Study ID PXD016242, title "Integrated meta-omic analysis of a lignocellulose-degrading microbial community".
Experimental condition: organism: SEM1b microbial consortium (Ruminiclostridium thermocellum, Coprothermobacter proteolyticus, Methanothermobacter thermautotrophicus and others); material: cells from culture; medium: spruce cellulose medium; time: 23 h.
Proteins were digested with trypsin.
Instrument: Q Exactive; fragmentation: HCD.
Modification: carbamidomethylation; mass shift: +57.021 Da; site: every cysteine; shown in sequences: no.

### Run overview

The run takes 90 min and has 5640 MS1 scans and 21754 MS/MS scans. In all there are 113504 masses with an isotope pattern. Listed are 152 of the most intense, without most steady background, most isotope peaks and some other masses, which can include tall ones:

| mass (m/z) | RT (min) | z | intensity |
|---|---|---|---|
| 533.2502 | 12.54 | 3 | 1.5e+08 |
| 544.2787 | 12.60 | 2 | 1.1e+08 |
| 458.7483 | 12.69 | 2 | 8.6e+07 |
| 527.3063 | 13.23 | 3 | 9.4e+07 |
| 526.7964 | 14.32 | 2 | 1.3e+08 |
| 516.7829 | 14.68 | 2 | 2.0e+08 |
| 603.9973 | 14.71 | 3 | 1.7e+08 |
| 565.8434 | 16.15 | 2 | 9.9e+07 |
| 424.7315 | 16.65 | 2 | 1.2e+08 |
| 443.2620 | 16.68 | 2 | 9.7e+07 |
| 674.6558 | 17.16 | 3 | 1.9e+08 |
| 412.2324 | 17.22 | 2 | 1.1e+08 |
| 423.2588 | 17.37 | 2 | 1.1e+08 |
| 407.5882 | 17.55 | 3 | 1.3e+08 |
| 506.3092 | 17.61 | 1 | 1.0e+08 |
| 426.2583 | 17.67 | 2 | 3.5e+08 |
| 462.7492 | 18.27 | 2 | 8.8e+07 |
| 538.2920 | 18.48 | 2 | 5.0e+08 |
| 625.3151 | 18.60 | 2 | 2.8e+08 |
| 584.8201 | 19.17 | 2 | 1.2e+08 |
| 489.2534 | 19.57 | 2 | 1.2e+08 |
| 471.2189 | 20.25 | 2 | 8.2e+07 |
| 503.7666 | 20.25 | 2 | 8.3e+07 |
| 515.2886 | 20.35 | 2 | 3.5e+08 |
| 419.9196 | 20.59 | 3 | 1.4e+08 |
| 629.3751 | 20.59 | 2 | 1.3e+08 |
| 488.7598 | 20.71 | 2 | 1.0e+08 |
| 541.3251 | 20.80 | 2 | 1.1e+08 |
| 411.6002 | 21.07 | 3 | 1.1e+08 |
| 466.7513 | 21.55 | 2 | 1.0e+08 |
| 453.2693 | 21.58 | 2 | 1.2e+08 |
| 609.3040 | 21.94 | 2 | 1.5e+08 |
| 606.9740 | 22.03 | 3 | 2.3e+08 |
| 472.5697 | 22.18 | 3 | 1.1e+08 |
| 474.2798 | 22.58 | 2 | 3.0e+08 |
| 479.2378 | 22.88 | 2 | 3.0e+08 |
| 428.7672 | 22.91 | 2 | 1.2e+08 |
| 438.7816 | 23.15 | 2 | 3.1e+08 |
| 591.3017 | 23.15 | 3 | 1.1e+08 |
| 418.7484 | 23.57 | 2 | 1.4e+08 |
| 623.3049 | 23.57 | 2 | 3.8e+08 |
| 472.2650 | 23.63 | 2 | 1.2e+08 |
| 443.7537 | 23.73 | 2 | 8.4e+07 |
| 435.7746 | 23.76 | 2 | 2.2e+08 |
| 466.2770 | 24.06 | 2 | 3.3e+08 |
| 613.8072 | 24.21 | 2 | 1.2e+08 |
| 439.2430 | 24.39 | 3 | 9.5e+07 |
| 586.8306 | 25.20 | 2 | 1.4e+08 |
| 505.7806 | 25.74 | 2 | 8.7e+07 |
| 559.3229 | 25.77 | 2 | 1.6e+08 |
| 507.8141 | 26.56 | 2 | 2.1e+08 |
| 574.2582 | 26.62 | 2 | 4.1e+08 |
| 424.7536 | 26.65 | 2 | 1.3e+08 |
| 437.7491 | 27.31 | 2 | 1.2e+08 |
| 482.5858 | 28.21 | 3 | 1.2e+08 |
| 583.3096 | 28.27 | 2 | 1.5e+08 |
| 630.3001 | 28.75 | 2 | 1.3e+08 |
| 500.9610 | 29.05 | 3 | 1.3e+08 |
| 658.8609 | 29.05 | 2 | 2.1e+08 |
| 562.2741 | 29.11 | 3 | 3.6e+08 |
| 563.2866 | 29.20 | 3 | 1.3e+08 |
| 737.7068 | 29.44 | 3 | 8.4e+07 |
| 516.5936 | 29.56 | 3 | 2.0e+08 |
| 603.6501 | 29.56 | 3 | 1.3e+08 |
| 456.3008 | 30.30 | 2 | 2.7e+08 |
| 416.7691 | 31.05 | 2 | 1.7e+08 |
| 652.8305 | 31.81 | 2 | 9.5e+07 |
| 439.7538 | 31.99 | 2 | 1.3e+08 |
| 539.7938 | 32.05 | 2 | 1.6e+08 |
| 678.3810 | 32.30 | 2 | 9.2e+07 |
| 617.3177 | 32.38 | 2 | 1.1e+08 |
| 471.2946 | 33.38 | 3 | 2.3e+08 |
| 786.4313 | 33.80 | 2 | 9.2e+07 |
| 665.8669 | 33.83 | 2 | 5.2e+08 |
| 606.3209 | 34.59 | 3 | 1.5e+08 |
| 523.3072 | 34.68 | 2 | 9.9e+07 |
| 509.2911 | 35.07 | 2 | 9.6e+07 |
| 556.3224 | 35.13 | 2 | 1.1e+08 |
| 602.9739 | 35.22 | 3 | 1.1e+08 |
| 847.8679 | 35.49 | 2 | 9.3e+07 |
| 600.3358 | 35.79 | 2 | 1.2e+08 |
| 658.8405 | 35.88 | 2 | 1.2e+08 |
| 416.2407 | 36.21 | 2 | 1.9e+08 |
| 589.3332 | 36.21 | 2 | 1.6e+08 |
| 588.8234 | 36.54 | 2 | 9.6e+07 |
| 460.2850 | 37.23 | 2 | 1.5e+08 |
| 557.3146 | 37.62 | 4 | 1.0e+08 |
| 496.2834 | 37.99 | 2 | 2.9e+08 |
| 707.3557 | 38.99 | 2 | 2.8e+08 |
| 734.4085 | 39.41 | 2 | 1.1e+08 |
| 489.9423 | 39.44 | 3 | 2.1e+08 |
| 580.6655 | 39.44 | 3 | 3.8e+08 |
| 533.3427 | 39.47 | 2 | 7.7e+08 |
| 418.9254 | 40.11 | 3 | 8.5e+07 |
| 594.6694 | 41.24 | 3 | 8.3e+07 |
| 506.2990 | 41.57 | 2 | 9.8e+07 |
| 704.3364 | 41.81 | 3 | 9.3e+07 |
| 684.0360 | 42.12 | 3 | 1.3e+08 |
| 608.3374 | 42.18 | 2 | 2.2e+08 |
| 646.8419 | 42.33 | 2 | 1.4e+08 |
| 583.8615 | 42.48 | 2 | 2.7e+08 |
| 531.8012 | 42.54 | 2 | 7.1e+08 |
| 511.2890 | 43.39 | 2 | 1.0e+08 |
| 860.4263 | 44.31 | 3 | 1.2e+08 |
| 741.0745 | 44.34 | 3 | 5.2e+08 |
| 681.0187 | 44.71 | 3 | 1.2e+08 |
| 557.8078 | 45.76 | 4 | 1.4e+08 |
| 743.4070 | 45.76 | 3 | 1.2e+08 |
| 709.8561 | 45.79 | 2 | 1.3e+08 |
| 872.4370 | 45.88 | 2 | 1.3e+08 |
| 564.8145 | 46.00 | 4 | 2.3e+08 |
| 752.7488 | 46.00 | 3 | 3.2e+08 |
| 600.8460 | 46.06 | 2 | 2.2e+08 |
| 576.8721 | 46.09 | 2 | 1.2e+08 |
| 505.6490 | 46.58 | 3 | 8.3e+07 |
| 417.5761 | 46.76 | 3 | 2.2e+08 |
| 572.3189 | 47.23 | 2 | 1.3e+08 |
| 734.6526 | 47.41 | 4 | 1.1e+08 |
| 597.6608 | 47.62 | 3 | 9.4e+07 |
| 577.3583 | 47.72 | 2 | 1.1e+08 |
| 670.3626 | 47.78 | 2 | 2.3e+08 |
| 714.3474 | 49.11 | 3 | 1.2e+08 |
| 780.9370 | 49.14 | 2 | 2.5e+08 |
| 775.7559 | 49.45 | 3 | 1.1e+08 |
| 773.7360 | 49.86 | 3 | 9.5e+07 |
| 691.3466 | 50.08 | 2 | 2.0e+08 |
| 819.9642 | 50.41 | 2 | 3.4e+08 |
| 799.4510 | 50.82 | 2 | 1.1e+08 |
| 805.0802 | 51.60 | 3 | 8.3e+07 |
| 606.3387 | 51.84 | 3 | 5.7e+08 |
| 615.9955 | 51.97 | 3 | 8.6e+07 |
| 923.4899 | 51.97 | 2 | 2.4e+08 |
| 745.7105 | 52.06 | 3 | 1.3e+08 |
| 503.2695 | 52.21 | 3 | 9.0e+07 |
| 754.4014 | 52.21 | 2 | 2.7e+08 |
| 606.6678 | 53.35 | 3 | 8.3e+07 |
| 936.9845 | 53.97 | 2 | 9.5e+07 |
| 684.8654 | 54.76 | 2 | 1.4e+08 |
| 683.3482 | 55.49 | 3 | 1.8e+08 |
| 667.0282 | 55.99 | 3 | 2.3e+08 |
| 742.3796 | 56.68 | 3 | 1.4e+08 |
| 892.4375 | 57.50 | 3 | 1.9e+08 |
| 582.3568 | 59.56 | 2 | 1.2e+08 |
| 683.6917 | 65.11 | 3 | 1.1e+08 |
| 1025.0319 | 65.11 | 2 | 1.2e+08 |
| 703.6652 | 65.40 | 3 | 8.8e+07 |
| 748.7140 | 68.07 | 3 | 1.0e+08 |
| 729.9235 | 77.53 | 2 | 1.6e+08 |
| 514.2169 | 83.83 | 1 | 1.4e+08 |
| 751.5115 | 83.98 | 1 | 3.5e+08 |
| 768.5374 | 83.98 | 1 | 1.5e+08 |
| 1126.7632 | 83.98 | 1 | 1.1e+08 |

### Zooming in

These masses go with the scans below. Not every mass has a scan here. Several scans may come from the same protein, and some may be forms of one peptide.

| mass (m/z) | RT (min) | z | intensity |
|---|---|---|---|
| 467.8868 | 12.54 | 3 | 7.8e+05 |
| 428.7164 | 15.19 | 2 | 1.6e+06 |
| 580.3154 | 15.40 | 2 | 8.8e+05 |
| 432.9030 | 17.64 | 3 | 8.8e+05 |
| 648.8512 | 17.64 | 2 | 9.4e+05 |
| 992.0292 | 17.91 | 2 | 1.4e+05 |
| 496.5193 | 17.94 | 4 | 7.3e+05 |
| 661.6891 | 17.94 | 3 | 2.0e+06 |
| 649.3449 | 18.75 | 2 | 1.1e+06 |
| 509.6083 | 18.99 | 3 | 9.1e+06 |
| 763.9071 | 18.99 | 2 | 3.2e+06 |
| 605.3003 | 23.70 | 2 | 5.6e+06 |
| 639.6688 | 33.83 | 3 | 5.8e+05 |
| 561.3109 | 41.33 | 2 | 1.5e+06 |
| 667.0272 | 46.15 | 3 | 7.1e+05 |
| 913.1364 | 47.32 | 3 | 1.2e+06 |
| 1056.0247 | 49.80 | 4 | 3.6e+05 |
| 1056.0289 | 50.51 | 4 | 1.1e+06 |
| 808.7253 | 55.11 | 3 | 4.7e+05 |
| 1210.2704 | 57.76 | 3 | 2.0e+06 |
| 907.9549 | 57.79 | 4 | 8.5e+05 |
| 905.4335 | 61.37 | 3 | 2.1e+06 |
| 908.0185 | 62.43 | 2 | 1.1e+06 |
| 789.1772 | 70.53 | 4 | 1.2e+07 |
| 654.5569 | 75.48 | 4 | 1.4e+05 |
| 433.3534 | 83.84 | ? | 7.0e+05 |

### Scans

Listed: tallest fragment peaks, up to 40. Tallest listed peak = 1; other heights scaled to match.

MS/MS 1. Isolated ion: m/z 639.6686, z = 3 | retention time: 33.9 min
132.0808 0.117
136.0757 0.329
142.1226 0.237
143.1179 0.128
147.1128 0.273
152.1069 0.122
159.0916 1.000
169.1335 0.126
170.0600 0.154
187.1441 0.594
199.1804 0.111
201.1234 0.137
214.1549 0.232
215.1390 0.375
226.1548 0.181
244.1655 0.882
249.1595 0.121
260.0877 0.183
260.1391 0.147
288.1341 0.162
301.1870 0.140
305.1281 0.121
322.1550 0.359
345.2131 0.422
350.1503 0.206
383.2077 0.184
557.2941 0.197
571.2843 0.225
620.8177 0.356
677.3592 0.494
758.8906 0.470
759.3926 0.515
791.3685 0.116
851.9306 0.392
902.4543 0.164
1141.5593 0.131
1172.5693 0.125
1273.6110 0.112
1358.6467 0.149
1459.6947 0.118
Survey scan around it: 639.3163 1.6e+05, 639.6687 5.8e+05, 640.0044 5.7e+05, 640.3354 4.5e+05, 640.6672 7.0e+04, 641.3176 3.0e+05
Match: LTWYLVGNRQEPDTPK, probability 0.99
From: Extracellular solute-binding protein family 1 (Cst_c26520, L7VS50, Thermoclostridium stercorarium)
Assigned peaks:
y(1) 147.1128
y(2) 244.1655
y(3) 345.2131
y(5) 557.2941
y(10) 1141.5593
y(10)^2 571.2843
y(11)^2 620.8177
y(13)^2 758.8906
y(14)^2 851.9306
y(15)^2 902.4543
b(2) 215.1390
b(5) 677.3592
y(2)-H2O 226.1548
b(3)-H2O 383.2077
a(2) 187.1441
internal TW-CO 260.1391
internal TW 288.1341
internal WY-CO 322.1550
internal WY 350.1503
Imm-Y 136.0757
Imm-W 159.0916
y(13)^2 13C 759.3926

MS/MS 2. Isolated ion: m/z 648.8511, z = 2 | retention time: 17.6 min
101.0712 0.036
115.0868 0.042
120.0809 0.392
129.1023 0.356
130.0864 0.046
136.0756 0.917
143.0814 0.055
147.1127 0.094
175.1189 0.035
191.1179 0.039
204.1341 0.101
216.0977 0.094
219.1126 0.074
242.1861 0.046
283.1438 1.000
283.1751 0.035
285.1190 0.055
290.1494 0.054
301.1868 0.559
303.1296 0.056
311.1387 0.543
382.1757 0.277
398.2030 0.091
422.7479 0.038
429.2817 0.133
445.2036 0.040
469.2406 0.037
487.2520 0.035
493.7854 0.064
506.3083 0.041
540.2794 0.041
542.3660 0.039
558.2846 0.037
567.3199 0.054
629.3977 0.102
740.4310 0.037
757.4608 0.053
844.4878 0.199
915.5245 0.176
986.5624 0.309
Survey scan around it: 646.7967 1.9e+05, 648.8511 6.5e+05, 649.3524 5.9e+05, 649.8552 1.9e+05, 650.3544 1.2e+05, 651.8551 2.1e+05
Match: YFAASQSLKPGK, probability 0.99
From: Extracellular solute-binding protein family 1 (Cst_c26520, L7VS50, Thermoclostridium stercorarium)
Assigned peaks:
y(1) 147.1127
y(2) 204.1341
y(3) 301.1868
y(4) 429.2817
y(5) 542.3660
y(6) 629.3977
y(7) 757.4608
y(8) 844.4878
y(8)^2 422.7479
y(9) 915.5245
y(10) 986.5624
y(10)^2 493.7854
y(11)^2 567.3199
b(2) 311.1387
b(3) 382.1757
y(1)-H2O 129.1023
y(1)-NH3 130.0864
y(3)-H2O 283.1751
y(7)-NH3 740.4310
a(2) 283.1438
internal AA-CO 115.0868
internal AA 143.0814
internal FA-CO 191.1179
internal SQ 216.0977
internal FA 219.1126
internal LK 242.1861
internal SQS-H2O 285.1190
internal FAA 290.1494
internal SQS 303.1296
Imm-Q 101.0712
Imm-F 120.0809
Imm-Y 136.0756

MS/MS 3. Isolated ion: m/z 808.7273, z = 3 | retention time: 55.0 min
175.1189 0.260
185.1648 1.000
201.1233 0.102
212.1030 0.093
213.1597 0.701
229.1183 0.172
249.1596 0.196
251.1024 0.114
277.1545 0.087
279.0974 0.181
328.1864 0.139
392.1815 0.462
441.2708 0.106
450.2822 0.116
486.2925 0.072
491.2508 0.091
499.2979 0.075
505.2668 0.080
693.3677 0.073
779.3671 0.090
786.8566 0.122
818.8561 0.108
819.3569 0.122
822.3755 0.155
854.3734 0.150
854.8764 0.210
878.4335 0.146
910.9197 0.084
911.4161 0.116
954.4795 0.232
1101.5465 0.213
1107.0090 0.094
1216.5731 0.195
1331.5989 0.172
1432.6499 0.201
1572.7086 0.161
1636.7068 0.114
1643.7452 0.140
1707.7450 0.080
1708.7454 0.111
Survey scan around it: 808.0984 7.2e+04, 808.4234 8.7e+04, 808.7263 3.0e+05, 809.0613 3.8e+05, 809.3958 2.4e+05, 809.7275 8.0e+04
Match: IVLDYIAGM(ox)TDDFFNNEFKR, probability 0.99
From: Metal-dependent phosphohydrolase HD sub domain-containing protein (Cthe_2141, A3DHB6, Acetivibrio thermocellus)
Assigned peaks:
y(1) 175.1189
y(3) 450.2822
y(5) 693.3677
y(7) 954.4795
y(8) 1101.5465
y(9) 1216.5731
y(10) 1331.5989
y(11) 1432.6499
y(13) 1636.7068
y(13)^2 818.8561
y(14) 1707.7450
y(14)^2 854.3734
y(15)^2 910.9197
b(2) 213.1597
b(4) 441.2708
y(13)-CH4SO 1572.7086
y(13)-CH4SO^2 786.8566
y(14)-CH4SO 1643.7452
y(14)-CH4SO^2 822.3755
a(2) 185.1648
internal LD-CO 201.1233
internal LD 229.1183
internal YI-CO 249.1596
internal DY-CO 251.1024
internal YI 277.1545
internal DY 279.0974
internal VLD 328.1864
internal LDY 392.1815
internal VLDY 491.2508
internal LDYI 505.2668
y(13)^2 13C 819.3569
y(14)^2 13C 854.8764
y(15)^2 13C 911.4161
y(14) 13C 1708.7454

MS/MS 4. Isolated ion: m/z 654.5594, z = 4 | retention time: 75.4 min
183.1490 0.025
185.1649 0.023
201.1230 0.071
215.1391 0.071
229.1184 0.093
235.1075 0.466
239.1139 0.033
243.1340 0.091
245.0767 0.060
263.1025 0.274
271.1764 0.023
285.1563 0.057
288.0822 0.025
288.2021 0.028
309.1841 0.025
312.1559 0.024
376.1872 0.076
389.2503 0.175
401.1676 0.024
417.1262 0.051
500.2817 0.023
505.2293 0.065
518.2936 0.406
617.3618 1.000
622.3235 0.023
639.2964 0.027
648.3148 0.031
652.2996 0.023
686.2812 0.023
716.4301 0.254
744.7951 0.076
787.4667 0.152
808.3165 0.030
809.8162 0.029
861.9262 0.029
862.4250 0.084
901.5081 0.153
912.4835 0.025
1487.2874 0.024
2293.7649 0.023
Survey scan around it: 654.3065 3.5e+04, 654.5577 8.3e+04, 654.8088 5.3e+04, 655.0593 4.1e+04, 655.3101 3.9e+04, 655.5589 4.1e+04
Match: not identified

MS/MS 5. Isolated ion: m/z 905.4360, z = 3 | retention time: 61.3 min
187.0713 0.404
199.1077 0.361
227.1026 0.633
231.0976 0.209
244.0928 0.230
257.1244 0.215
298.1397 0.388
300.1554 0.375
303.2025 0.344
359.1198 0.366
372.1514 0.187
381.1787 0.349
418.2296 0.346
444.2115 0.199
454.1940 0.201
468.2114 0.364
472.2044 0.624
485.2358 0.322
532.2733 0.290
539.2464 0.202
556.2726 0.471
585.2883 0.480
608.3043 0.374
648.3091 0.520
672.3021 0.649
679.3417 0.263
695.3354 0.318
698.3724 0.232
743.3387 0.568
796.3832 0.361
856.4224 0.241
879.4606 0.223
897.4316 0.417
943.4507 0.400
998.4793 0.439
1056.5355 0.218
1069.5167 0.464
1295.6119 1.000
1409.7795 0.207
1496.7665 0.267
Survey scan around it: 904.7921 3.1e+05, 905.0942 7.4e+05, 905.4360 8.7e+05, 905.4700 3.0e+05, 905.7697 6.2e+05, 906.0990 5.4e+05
Match: DAINAAITYLEGGEPEATTTYNN(deam)GVK as its M+1 isotope, probability 0.90
From: Periplasmic sugar-binding protein (rbsB, B5Y8T2, Coprothermobacter proteolyticus)
Assigned peaks:
y(3) 303.2025
y(4) 418.2296
y(5) 532.2733
y(6) 695.3354
y(7) 796.3832
y(8) 897.4316
y(9) 998.4793
y(10) 1069.5167
y(12) 1295.6119
y(12)^2 648.3091
b(2) 187.0713
b(3) 300.1554
b(5) 485.2358
b(6) 556.2726
b(5)-NH3 468.2114
b(6)-NH3 539.2464
internal EP-CO 199.1077
internal EP 227.1026
internal EGG 244.0928
internal NAA 257.1244
internal PEA 298.1397

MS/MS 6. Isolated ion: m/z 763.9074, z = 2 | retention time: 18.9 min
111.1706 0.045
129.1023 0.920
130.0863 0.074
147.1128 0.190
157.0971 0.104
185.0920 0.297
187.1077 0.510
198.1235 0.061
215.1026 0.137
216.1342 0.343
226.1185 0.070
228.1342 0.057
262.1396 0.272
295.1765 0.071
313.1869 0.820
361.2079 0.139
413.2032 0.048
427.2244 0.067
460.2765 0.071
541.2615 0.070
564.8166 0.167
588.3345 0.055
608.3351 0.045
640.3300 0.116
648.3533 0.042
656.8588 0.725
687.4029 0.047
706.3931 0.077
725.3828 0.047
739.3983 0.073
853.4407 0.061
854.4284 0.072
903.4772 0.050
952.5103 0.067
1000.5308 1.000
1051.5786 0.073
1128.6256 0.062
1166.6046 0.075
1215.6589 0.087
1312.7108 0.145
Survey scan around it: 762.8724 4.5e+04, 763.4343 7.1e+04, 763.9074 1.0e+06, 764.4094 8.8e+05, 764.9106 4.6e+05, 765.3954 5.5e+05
Match: DVPSKPSEVQVVDK, probability 0.99
From: Periplasmic sugar-binding protein (rbsB, B5Y8T2, Coprothermobacter proteolyticus)
Assigned peaks:
y(1) 147.1128
y(2) 262.1396
y(3) 361.2079
y(4) 460.2765
y(5) 588.3345
y(6) 687.4029
y(8) 903.4772
y(9) 1000.5308
y(10) 1128.6256
y(10)^2 564.8166
y(11) 1215.6589
y(11)^2 608.3351
y(12) 1312.7108
y(12)^2 656.8588
y(13)^2 706.3931
b(2) 215.1026
b(11) 1166.6046
y(1)-H2O 129.1023
y(1)-NH3 130.0863
a(2) 187.1077
internal PS-CO 157.0971
internal PS 185.0920
internal SK-H2O 198.1235
internal SK 216.1342
internal VQ 228.1342
internal PSK-H2O 295.1765
internal PSK 313.1869
internal PSEV 413.2032
internal PSEVQ 541.2615
internal PSEVQV 640.3300

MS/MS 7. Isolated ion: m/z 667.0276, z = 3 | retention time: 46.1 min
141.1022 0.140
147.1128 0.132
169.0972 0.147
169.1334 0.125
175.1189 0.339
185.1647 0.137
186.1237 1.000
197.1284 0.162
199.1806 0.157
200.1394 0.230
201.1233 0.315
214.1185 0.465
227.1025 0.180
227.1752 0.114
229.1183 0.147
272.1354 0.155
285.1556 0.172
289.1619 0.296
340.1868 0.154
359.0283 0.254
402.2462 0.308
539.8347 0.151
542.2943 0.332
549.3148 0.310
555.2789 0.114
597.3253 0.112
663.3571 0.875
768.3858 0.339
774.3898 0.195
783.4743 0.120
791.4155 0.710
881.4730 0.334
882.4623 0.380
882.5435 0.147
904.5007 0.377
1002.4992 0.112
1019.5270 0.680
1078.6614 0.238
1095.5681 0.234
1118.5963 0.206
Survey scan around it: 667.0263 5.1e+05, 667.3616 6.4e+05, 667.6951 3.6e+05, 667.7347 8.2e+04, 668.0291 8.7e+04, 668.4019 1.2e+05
Match: NVAKEPEIVDLQNFLNR, probability 0.99
From: UDP-N-acetylglucosamine 1-carboxyvinyltransferase (murA, F4LT19, Tepidanaerobacter acetatoxydans)
Assigned peaks:
y(1) 175.1189
y(2) 289.1619
y(3) 402.2462
y(4) 549.3148
y(5) 663.3571
y(6) 791.4155
y(7) 904.5007
y(8) 1019.5270
y(9) 1118.5963
b(2) 214.1185
b(3) 285.1556
b(5) 542.2943
b(7) 768.3858
b(8) 881.4730
b(10) 1095.5681
y(2)-NH3 272.1354
y(6)-NH3 774.3898
y(8)-NH3 1002.4992
a(2) 186.1237
internal AK 200.1394
internal DL-CO 201.1233
internal EP 227.1025
internal DL 229.1183
internal PEI 340.1868

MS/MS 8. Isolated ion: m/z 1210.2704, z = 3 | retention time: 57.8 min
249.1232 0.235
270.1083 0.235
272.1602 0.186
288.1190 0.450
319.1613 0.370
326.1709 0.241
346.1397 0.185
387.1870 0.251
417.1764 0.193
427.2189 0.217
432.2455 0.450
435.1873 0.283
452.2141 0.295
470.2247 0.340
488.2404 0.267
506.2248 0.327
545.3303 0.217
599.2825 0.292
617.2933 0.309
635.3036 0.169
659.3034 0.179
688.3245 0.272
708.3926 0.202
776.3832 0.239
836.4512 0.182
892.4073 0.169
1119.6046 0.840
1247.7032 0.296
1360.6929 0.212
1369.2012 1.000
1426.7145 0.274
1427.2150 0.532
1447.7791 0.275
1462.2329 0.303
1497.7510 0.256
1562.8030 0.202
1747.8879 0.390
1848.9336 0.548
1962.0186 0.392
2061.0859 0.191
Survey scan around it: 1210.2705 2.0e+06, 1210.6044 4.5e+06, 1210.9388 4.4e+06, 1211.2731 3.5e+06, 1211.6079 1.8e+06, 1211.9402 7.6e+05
Match: SIADTFAADPDITSYVITGQDAEKPSVQYIIDGK, probability 0.99
From: Periplasmic sugar-binding protein (rbsB, B5Y8T2, Coprothermobacter proteolyticus)
Assigned peaks:
y(3) 319.1613
y(4) 432.2455
y(5) 545.3303
y(6) 708.3926
y(7) 836.4512
y(10) 1119.6046
y(11) 1247.7032
y(13) 1447.7791
y(14) 1562.8030
y(16) 1747.8879
y(17) 1848.9336
y(18) 1962.0186
y(19) 2061.0859
y(25)^2 1369.2012
y(26)^2 1426.7145
y(27)^2 1462.2329
y(28)^2 1497.7510
b(3) 272.1602
b(4) 387.1870
b(5) 488.2404
b(6) 635.3036
b(9) 892.4073
y(25)-NH3^2 1360.6929
b(5)-H2O 470.2247
b(6)-H2O 617.2933
b(7)-H2O 688.3245
internal TF 249.1232
internal ADT-H2O 270.1083
internal ADT 288.1190
internal PDI 326.1709
internal PDIT 427.2189
internal ADTF 435.1873
y(26)^2 13C 1427.2150

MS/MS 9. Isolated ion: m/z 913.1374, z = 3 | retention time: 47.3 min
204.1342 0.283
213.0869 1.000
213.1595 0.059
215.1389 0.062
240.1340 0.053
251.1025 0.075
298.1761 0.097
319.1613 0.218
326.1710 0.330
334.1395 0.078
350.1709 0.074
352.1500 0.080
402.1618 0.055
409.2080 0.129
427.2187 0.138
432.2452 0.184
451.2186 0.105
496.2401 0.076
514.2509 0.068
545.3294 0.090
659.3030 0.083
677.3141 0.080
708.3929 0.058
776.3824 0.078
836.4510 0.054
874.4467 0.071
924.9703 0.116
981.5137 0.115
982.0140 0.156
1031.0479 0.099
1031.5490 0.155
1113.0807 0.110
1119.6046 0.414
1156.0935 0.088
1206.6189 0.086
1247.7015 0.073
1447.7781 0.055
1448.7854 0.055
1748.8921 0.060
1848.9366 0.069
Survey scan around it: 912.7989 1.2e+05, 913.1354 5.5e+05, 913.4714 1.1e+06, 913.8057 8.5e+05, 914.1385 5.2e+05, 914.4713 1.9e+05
Compared with scan 8, the neutral mass is about 891.40 Da lighter. The peaks in common include scan 8's y(4), y(5), y(6), y(7), y(10), y(11), y(13) and y(17).
Match: PDITSYVITGQDAEKPSVQYIIDGK, probability 0.99
From: Periplasmic sugar-binding protein (rbsB, B5Y8T2, Coprothermobacter proteolyticus)
Assigned peaks:
y(2) 204.1342
y(3) 319.1613
y(4) 432.2452
y(5) 545.3294
y(6) 708.3929
y(7) 836.4510
y(10) 1119.6046
y(11) 1247.7015
y(13) 1447.7781
y(16)^2 874.4467
y(17) 1848.9366
y(17)^2 924.9703
y(18)^2 981.5137
y(19)^2 1031.0479
y(21)^2 1156.0935
y(22)^2 1206.6189
b(2) 213.0869
b(3) 326.1710
b(4) 427.2187
b(5) 514.2509
b(6) 677.3141
b(7) 776.3824
b(4)-H2O 409.2080
b(5)-H2O 496.2401
b(6)-H2O 659.3030
a(3) 298.1761
internal VI 213.1595
internal IT 215.1389
internal SY 251.1025
internal TSY-H2O 334.1395
internal SYV 350.1709
internal TSY 352.1500
internal TGQD 402.1618
internal TSYV 451.2186
y(18)^2 13C 982.0140
y(19)^2 13C 1031.5490
y(13) 13C 1448.7854

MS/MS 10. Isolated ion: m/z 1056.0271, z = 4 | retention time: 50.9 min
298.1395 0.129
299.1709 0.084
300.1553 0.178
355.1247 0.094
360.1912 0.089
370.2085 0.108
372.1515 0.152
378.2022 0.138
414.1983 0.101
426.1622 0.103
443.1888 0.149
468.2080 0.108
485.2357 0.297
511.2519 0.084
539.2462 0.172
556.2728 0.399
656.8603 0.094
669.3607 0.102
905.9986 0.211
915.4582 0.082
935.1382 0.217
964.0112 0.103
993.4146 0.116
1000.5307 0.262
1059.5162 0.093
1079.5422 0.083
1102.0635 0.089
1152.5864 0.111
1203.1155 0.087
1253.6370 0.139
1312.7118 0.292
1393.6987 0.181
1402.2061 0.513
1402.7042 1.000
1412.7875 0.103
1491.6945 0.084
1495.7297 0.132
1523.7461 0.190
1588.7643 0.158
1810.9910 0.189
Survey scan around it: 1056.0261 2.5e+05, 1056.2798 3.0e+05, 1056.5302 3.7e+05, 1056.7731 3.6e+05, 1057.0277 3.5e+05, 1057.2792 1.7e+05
Compared with scan 6, this peptide measures about 2694.28 Da heavier. The peaks in common include scan 6's y(9), y(12) and y(12)^2.
Match: DAINAAITYLEGGEPEATTTYNN(deam)GVKDVPSKPSEVQVVDK, probability 0.80; DAINAAITYLEGGEPEATTTYN(deam)NGVKDVPSKPSEVQVVDK, probability 0.10
From: Periplasmic sugar-binding protein (rbsB, B5Y8T2, Coprothermobacter proteolyticus)
Assigned peaks (best match):
y(9) 1000.5307
y(12) 1312.7118
y(12)^2 656.8603
y(17) 1810.9910
y(17)^2 905.9986
y(20)^2 1102.0635
y(21)^2 1152.5864
y(22)^2 1203.1155
y(23)^2 1253.6370
y(26)^2 1402.2061
y(26)^3 935.1382
y(29)^2 1523.7461
b(3) 300.1553
b(4) 414.1983
b(5) 485.2357
b(6) 556.2728
b(7) 669.3607
y(26)-NH3^2 1393.6987
b(5)-NH3 468.2080
b(6)-NH3 539.2462
b(9)-H2O 915.4582
internal PEA 298.1395
internal AIN 299.1709
internal ITY-H2O 360.1912
internal AINA 370.2085
internal ITY 378.2022
y(26)^2 13C 1402.7042

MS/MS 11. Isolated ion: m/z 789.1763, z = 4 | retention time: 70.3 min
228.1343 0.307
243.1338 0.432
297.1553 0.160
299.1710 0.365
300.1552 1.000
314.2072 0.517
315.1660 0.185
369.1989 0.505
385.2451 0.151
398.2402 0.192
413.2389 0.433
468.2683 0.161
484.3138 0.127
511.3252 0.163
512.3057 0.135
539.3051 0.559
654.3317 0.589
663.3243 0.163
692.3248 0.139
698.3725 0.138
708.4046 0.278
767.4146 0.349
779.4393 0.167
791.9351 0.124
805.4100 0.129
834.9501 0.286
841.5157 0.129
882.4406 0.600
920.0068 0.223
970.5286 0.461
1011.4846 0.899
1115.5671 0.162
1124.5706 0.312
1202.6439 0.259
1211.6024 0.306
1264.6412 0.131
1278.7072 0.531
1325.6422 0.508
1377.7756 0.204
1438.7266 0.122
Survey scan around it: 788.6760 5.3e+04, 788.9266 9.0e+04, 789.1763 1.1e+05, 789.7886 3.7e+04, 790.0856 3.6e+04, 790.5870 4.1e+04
Match: unidentified

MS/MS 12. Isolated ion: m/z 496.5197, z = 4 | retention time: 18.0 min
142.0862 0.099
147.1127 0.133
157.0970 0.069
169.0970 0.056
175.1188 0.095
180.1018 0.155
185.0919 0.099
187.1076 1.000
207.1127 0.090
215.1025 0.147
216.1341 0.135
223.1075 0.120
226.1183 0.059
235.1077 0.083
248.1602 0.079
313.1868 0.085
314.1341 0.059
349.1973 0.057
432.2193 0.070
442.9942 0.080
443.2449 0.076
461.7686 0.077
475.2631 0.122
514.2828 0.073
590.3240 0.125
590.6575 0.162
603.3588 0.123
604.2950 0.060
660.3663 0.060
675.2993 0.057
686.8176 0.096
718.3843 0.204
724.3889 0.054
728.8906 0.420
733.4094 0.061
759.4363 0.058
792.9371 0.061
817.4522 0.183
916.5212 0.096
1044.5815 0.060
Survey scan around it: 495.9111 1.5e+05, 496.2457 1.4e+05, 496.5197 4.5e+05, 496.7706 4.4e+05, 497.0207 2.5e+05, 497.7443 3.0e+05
Compared with scan 6, this peptide measures about 456.25 Da heavier. The peaks in common include scan 6's b(2). Shifted by that mass: that scan's y(1) to 603.3588 (y(5) here), y(2) to 718.3843 (y(6) here), y(3) to 817.4522 (y(7) here), y(4) to 916.5212 (y(8) here), y(5) to 1044.5815 (y(9) here).
Match: DVPSKPSEVQVVDKSNVR, probability 0.99
From: Periplasmic sugar-binding protein (rbsB, B5Y8T2, Coprothermobacter proteolyticus)
Assigned peaks:
y(1) 175.1188
y(4) 475.2631
y(5) 603.3588
y(6) 718.3843
y(7) 817.4522
y(8) 916.5212
y(9) 1044.5815
y(13)^2 728.8906
y(14)^2 792.9371
y(16)^3 590.3240
y(16)^4 442.9942
b(2) 215.1025
y(9)-NH3^2 514.2828
a(2) 187.1076
internal PS-CO 157.0970
internal PS 185.0919
internal SK 216.1341
internal PSK 313.1868
internal PSE 314.1341
y(16)^4 13C 443.2449
y(16)^3 13C 590.6575

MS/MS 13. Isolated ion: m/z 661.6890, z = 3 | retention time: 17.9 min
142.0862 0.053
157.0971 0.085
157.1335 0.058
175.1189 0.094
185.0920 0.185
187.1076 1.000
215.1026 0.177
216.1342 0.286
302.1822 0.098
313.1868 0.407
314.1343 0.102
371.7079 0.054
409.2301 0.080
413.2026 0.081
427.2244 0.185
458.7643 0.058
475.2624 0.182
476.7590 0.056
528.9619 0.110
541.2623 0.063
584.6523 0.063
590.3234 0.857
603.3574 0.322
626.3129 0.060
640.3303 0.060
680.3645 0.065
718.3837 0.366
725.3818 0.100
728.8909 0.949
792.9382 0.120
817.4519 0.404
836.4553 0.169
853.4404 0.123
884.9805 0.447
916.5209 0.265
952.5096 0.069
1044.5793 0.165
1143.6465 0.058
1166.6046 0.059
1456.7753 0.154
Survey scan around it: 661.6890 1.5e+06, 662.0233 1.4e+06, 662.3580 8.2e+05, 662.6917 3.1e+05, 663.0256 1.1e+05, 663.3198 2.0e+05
The same neutral mass as scan 12, at another charge and at about the same time. The peaks in common include that scan's y(5), y(6), y(7), y(8), y(9), y(13)^2, y(14)^2 and y(16)^3.
Match: DVPSKPSEVQVVDKSNVR, probability 0.99
From: Periplasmic sugar-binding protein (rbsB, B5Y8T2, Coprothermobacter proteolyticus)
Assigned peaks:
y(1) 175.1189
y(4) 475.2624
y(5) 603.3574
y(5)^2 302.1822
y(6) 718.3837
y(7) 817.4519
y(7)^2 409.2301
y(8) 916.5209
y(8)^2 458.7643
y(9) 1044.5793
y(10) 1143.6465
y(12)^2 680.3645
y(13) 1456.7753
y(13)^2 728.8909
y(14)^2 792.9382
y(15)^2 836.4553
y(16)^2 884.9805
y(16)^3 590.3234
b(2) 215.1026
b(11) 1166.6046
a(2) 187.1076
internal PS-CO 157.0971
internal PS 185.0920
internal SK 216.1342
internal PSK 313.1868
internal PSE 314.1343
internal PSEV 413.2026
internal PSEVQ 541.2623
internal PSKPSE 626.3129
internal PSEVQV 640.3303

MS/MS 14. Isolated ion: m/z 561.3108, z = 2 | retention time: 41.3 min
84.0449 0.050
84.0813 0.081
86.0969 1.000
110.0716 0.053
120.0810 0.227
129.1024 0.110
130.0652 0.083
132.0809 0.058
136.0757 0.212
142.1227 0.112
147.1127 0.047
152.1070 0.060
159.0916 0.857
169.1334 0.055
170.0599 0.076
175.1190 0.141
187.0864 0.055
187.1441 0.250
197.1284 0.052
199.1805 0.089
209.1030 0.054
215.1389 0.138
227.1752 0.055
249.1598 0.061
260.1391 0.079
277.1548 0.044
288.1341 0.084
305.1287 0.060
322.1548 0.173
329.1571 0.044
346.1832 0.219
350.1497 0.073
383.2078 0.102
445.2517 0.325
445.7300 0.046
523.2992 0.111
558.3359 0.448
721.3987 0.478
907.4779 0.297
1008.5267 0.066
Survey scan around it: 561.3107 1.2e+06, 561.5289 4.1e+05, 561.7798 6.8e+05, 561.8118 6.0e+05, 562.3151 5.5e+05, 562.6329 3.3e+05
Match: LTWYLVGNR, probability 0.99
From: Extracellular solute-binding protein family 1 (Cst_c26520, L7VS50, Thermoclostridium stercorarium)
Assigned peaks:
y(1) 175.1190
y(3) 346.1832
y(4) 445.2517
y(5) 558.3359
y(6) 721.3987
y(7) 907.4779
y(8) 1008.5267
b(2) 215.1389
y(3)-NH3 329.1571
y(7)-NH3^2 445.7300
b(2)-H2O 197.1284
b(3)-H2O 383.2078
a(2) 187.1441
internal YL-CO 249.1598
internal TW-CO 260.1391
internal YL 277.1548
internal TW 288.1341
internal WY-CO 322.1548
internal WY 350.1497
Imm-L/I 86.0969
Imm-Y 136.0757
Imm-W 159.0916

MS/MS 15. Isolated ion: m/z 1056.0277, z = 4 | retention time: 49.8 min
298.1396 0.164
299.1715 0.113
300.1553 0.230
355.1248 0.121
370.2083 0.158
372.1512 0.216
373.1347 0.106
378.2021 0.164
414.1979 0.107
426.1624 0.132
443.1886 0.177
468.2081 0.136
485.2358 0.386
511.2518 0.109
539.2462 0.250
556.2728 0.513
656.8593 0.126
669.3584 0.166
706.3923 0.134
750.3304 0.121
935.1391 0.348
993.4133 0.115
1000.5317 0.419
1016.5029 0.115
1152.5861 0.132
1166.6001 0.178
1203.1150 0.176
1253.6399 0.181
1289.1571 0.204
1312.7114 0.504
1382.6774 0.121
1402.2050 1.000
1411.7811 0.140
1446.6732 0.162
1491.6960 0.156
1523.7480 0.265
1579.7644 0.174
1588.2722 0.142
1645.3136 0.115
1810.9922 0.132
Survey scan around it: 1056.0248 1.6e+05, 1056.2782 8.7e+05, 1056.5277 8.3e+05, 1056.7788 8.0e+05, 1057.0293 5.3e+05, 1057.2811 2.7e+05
Relative to scan 6, this peptide measures about 2694.28 Da heavier. Shared peaks include that scan's y(9), y(12), y(12)^2 and y(13)^2.
Match: DAINAAITYLEGGEPEATTTYNN(deam)GVKDVPSKPSEVQVVDK, probability 0.75; DAINAAITYLEGGEPEATTTYN(deam)NGVKDVPSKPSEVQVVDK, probability 0.10
From: Periplasmic sugar-binding protein (rbsB, B5Y8T2, Coprothermobacter proteolyticus)
Assigned peaks (best match):
y(9) 1000.5317
y(12) 1312.7114
y(12)^2 656.8593
y(13) 1411.7811
y(13)^2 706.3923
y(17) 1810.9922
y(21)^2 1152.5861
y(22)^2 1203.1150
y(23)^2 1253.6399
y(24)^2 1289.1571
y(26)^2 1402.2050
y(26)^3 935.1391
y(29)^2 1523.7480
y(30)^2 1588.2722
b(3) 300.1553
b(4) 414.1979
b(5) 485.2358
b(6) 556.2728
b(7) 669.3584
y(30)-NH3^2 1579.7644
b(5)-NH3 468.2081
b(6)-NH3 539.2462
b(28)-NH3^2 1446.6732
internal PEA 298.1396
internal AIN 299.1715
internal AINA 370.2083
internal EGGE 373.1347
internal ITY 378.2021

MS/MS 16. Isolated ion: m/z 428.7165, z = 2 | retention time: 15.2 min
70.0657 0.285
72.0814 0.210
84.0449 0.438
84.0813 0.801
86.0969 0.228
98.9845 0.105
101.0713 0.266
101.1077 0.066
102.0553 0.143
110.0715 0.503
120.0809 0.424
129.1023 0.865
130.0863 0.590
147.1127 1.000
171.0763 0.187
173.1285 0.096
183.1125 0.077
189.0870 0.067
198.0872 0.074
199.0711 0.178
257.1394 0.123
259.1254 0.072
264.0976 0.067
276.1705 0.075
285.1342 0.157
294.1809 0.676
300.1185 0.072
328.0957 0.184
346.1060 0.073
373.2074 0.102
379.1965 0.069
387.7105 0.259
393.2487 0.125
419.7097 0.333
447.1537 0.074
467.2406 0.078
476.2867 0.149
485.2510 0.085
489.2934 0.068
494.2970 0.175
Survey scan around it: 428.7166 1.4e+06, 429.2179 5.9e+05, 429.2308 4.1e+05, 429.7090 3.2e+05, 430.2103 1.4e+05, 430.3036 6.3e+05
Match: QSM(ox)TVFK, probability 0.99
From: Periplasmic sugar-binding protein (rbsB, B5Y8T2, Coprothermobacter proteolyticus)
Assigned peaks:
y(1) 147.1127
y(2) 294.1809
y(3) 393.2487
y(4) 494.2970
y(1)-H2O 129.1023
y(1)-NH3 130.0863
y(2)-H2O 276.1705
y(4)-H2O 476.2867
b(2)-H2O 198.0872
b(2)-NH3 199.0711
b(3)-NH3 346.1060
b(4)-NH3 447.1537
a(1) 101.0713
precursor-H2O^2 419.7097
Imm-V 72.0814
Imm-Q-NH3 84.0449
Imm-K-NH3 84.0813
Imm-K 101.1077
Imm-F 120.0809

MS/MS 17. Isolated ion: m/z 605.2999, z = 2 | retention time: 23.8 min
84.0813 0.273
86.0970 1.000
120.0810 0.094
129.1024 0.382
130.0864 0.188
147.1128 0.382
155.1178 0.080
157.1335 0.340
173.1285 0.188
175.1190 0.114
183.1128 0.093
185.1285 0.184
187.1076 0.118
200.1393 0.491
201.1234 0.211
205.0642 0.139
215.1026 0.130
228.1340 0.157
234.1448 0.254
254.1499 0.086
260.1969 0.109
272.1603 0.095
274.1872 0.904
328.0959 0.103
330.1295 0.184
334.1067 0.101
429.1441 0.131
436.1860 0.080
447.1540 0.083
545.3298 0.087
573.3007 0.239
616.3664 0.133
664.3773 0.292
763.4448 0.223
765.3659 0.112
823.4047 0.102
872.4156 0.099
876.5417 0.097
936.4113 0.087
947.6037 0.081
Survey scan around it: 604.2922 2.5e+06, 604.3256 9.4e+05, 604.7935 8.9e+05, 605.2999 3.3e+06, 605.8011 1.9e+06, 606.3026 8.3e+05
Match: (pyro)-QSM(ox)TVFKDVR, probability 0.90
From: Periplasmic sugar-binding protein (rbsB, B5Y8T2, Coprothermobacter proteolyticus)
Assigned peaks:
y(1) 175.1190
y(2) 274.1872
y(5) 664.3773
y(6) 763.4448
b(4) 447.1540
b(8) 936.4113
b(3)-H2O 328.0959
b(4)-H2O 429.1441
b(8)-CH4SO 872.4156
precursor-CH4SO^2 573.3007
Imm-K-NH3 84.0813
Imm-F 120.0810

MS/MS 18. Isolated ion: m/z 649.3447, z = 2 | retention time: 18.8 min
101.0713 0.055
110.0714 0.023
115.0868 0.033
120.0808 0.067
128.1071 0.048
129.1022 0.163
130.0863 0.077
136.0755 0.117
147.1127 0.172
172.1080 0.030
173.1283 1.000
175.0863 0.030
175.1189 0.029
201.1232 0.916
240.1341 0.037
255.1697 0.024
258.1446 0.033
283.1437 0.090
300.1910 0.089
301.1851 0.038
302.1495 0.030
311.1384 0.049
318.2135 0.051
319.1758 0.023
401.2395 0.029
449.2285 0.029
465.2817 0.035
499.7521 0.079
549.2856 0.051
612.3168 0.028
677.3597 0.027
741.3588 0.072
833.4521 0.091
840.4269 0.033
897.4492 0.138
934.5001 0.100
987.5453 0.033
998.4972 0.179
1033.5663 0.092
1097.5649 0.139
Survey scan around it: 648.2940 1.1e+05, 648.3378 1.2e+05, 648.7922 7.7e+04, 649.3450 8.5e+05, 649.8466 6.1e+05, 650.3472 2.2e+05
Match: unidentified

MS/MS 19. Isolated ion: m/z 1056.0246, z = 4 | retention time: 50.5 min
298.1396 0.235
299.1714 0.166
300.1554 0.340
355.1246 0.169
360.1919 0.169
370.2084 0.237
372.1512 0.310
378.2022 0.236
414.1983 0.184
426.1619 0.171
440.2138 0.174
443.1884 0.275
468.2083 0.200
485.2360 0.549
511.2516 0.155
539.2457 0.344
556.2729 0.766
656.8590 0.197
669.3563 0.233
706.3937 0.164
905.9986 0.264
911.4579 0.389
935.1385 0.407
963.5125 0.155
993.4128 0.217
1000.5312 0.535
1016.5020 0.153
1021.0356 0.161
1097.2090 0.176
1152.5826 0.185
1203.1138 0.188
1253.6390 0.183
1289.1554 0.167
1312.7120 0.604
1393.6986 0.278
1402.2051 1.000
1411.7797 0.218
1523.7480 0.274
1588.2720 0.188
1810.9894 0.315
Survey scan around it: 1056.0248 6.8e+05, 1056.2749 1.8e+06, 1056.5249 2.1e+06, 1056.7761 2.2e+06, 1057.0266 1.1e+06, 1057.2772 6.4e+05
Relative to scan 6, the neutral mass is about 2694.27 Da heavier. The peaks in common include scan 6's y(9), y(12), y(12)^2 and y(13)^2.
Match: DAINAAITYLEGGEPEATTTYNN(deam)GVKDVPSKPSEVQVVDK, probability 0.90
From: Periplasmic sugar-binding protein (rbsB, B5Y8T2, Coprothermobacter proteolyticus)
Assigned peaks:
y(9) 1000.5312
y(12) 1312.7120
y(12)^2 656.8590
y(13) 1411.7797
y(13)^2 706.3937
y(17) 1810.9894
y(17)^2 905.9986
y(18)^2 963.5125
y(21)^2 1152.5826
y(22)^2 1203.1138
y(23)^2 1253.6390
y(24)^2 1289.1554
y(26)^2 1402.2051
y(26)^3 935.1385
y(29)^2 1523.7480
y(30)^2 1588.2720
b(3) 300.1554
b(4) 414.1983
b(5) 485.2360
b(6) 556.2729
b(7) 669.3563
y(26)-NH3^2 1393.6986
b(5)-NH3 468.2083
b(6)-NH3 539.2457
internal PEA 298.1396
internal AIN 299.1714
internal ITY-H2O 360.1919
internal AINA 370.2084
internal ITY 378.2022

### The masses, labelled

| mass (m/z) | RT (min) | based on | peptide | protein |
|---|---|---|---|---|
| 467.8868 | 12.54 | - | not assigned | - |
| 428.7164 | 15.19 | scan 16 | QSM(ox)TVFK | rbsB |
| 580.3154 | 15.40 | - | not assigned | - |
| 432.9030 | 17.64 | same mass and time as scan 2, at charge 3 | YFAASQSLKPGK | Extracellular solute-binding protein family 1 (L7VS50) |
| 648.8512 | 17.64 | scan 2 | YFAASQSLKPGK | Extracellular solute-binding protein family 1 (L7VS50) |
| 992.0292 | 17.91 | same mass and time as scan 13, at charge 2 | DVPSKPSEVQVVDKSNVR | rbsB |
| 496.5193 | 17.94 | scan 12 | DVPSKPSEVQVVDKSNVR | rbsB |
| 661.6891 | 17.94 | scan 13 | DVPSKPSEVQVVDKSNVR | rbsB |
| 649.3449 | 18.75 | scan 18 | not assigned | - |
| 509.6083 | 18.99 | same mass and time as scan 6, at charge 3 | DVPSKPSEVQVVDK | rbsB |
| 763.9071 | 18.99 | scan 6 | DVPSKPSEVQVVDK | rbsB |
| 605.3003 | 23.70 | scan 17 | (pyro)-QSM(ox)TVFKDVR | rbsB |
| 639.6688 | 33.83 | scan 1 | LTWYLVGNRQEPDTPK | Extracellular solute-binding protein family 1 (L7VS50) |
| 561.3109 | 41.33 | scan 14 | LTWYLVGNR | Extracellular solute-binding protein family 1 (L7VS50) |
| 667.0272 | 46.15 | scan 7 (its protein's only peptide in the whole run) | NVAKEPEIVDLQNFLNR | murA (rests on one peptide) |
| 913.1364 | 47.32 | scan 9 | PDITSYVITGQDAEKPSVQYIIDGK | rbsB |
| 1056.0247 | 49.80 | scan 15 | DAINAAITYLEGGEPEATTTYNN(deam)GVKDVPSKPSEVQVVDK (site uncertain) | rbsB |
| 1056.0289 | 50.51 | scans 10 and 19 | DAINAAITYLEGGEPEATTTYNN(deam)GVKDVPSKPSEVQVVDK | rbsB |
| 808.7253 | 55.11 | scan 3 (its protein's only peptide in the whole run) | IVLDYIAGM(ox)TDDFFNNEFKR | Metal-dependent phosphohydrolase HD sub domain-containing protein (A3DHB6) (rests on one peptide) |
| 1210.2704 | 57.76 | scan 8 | SIADTFAADPDITSYVITGQDAEKPSVQYIIDGK | rbsB |
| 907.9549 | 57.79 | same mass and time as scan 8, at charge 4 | SIADTFAADPDITSYVITGQDAEKPSVQYIIDGK | rbsB |
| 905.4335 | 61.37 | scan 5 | DAINAAITYLEGGEPEATTTYNN(deam)GVK as its M+1 isotope | rbsB |
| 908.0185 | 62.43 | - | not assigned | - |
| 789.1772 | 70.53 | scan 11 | not assigned | - |
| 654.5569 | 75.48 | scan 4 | not assigned | - |
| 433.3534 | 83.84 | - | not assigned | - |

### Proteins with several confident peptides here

- Scans 1, 2 and 14: 3 peptides of Extracellular solute-binding protein family 1 (Cst_c26520, L7VS50, Thermoclostridium stercorarium). These scans cover residues 55-70 and 298-309 of its 508 residues.
- Scans 5, 6, 8, 9, 10, 12, 13, 15, 16, 17 and 19: 8 peptides of Periplasmic sugar-binding protein (rbsB, B5Y8T2, Coprothermobacter proteolyticus). These scans cover residues 260-303 and 308-351 of its 370 residues.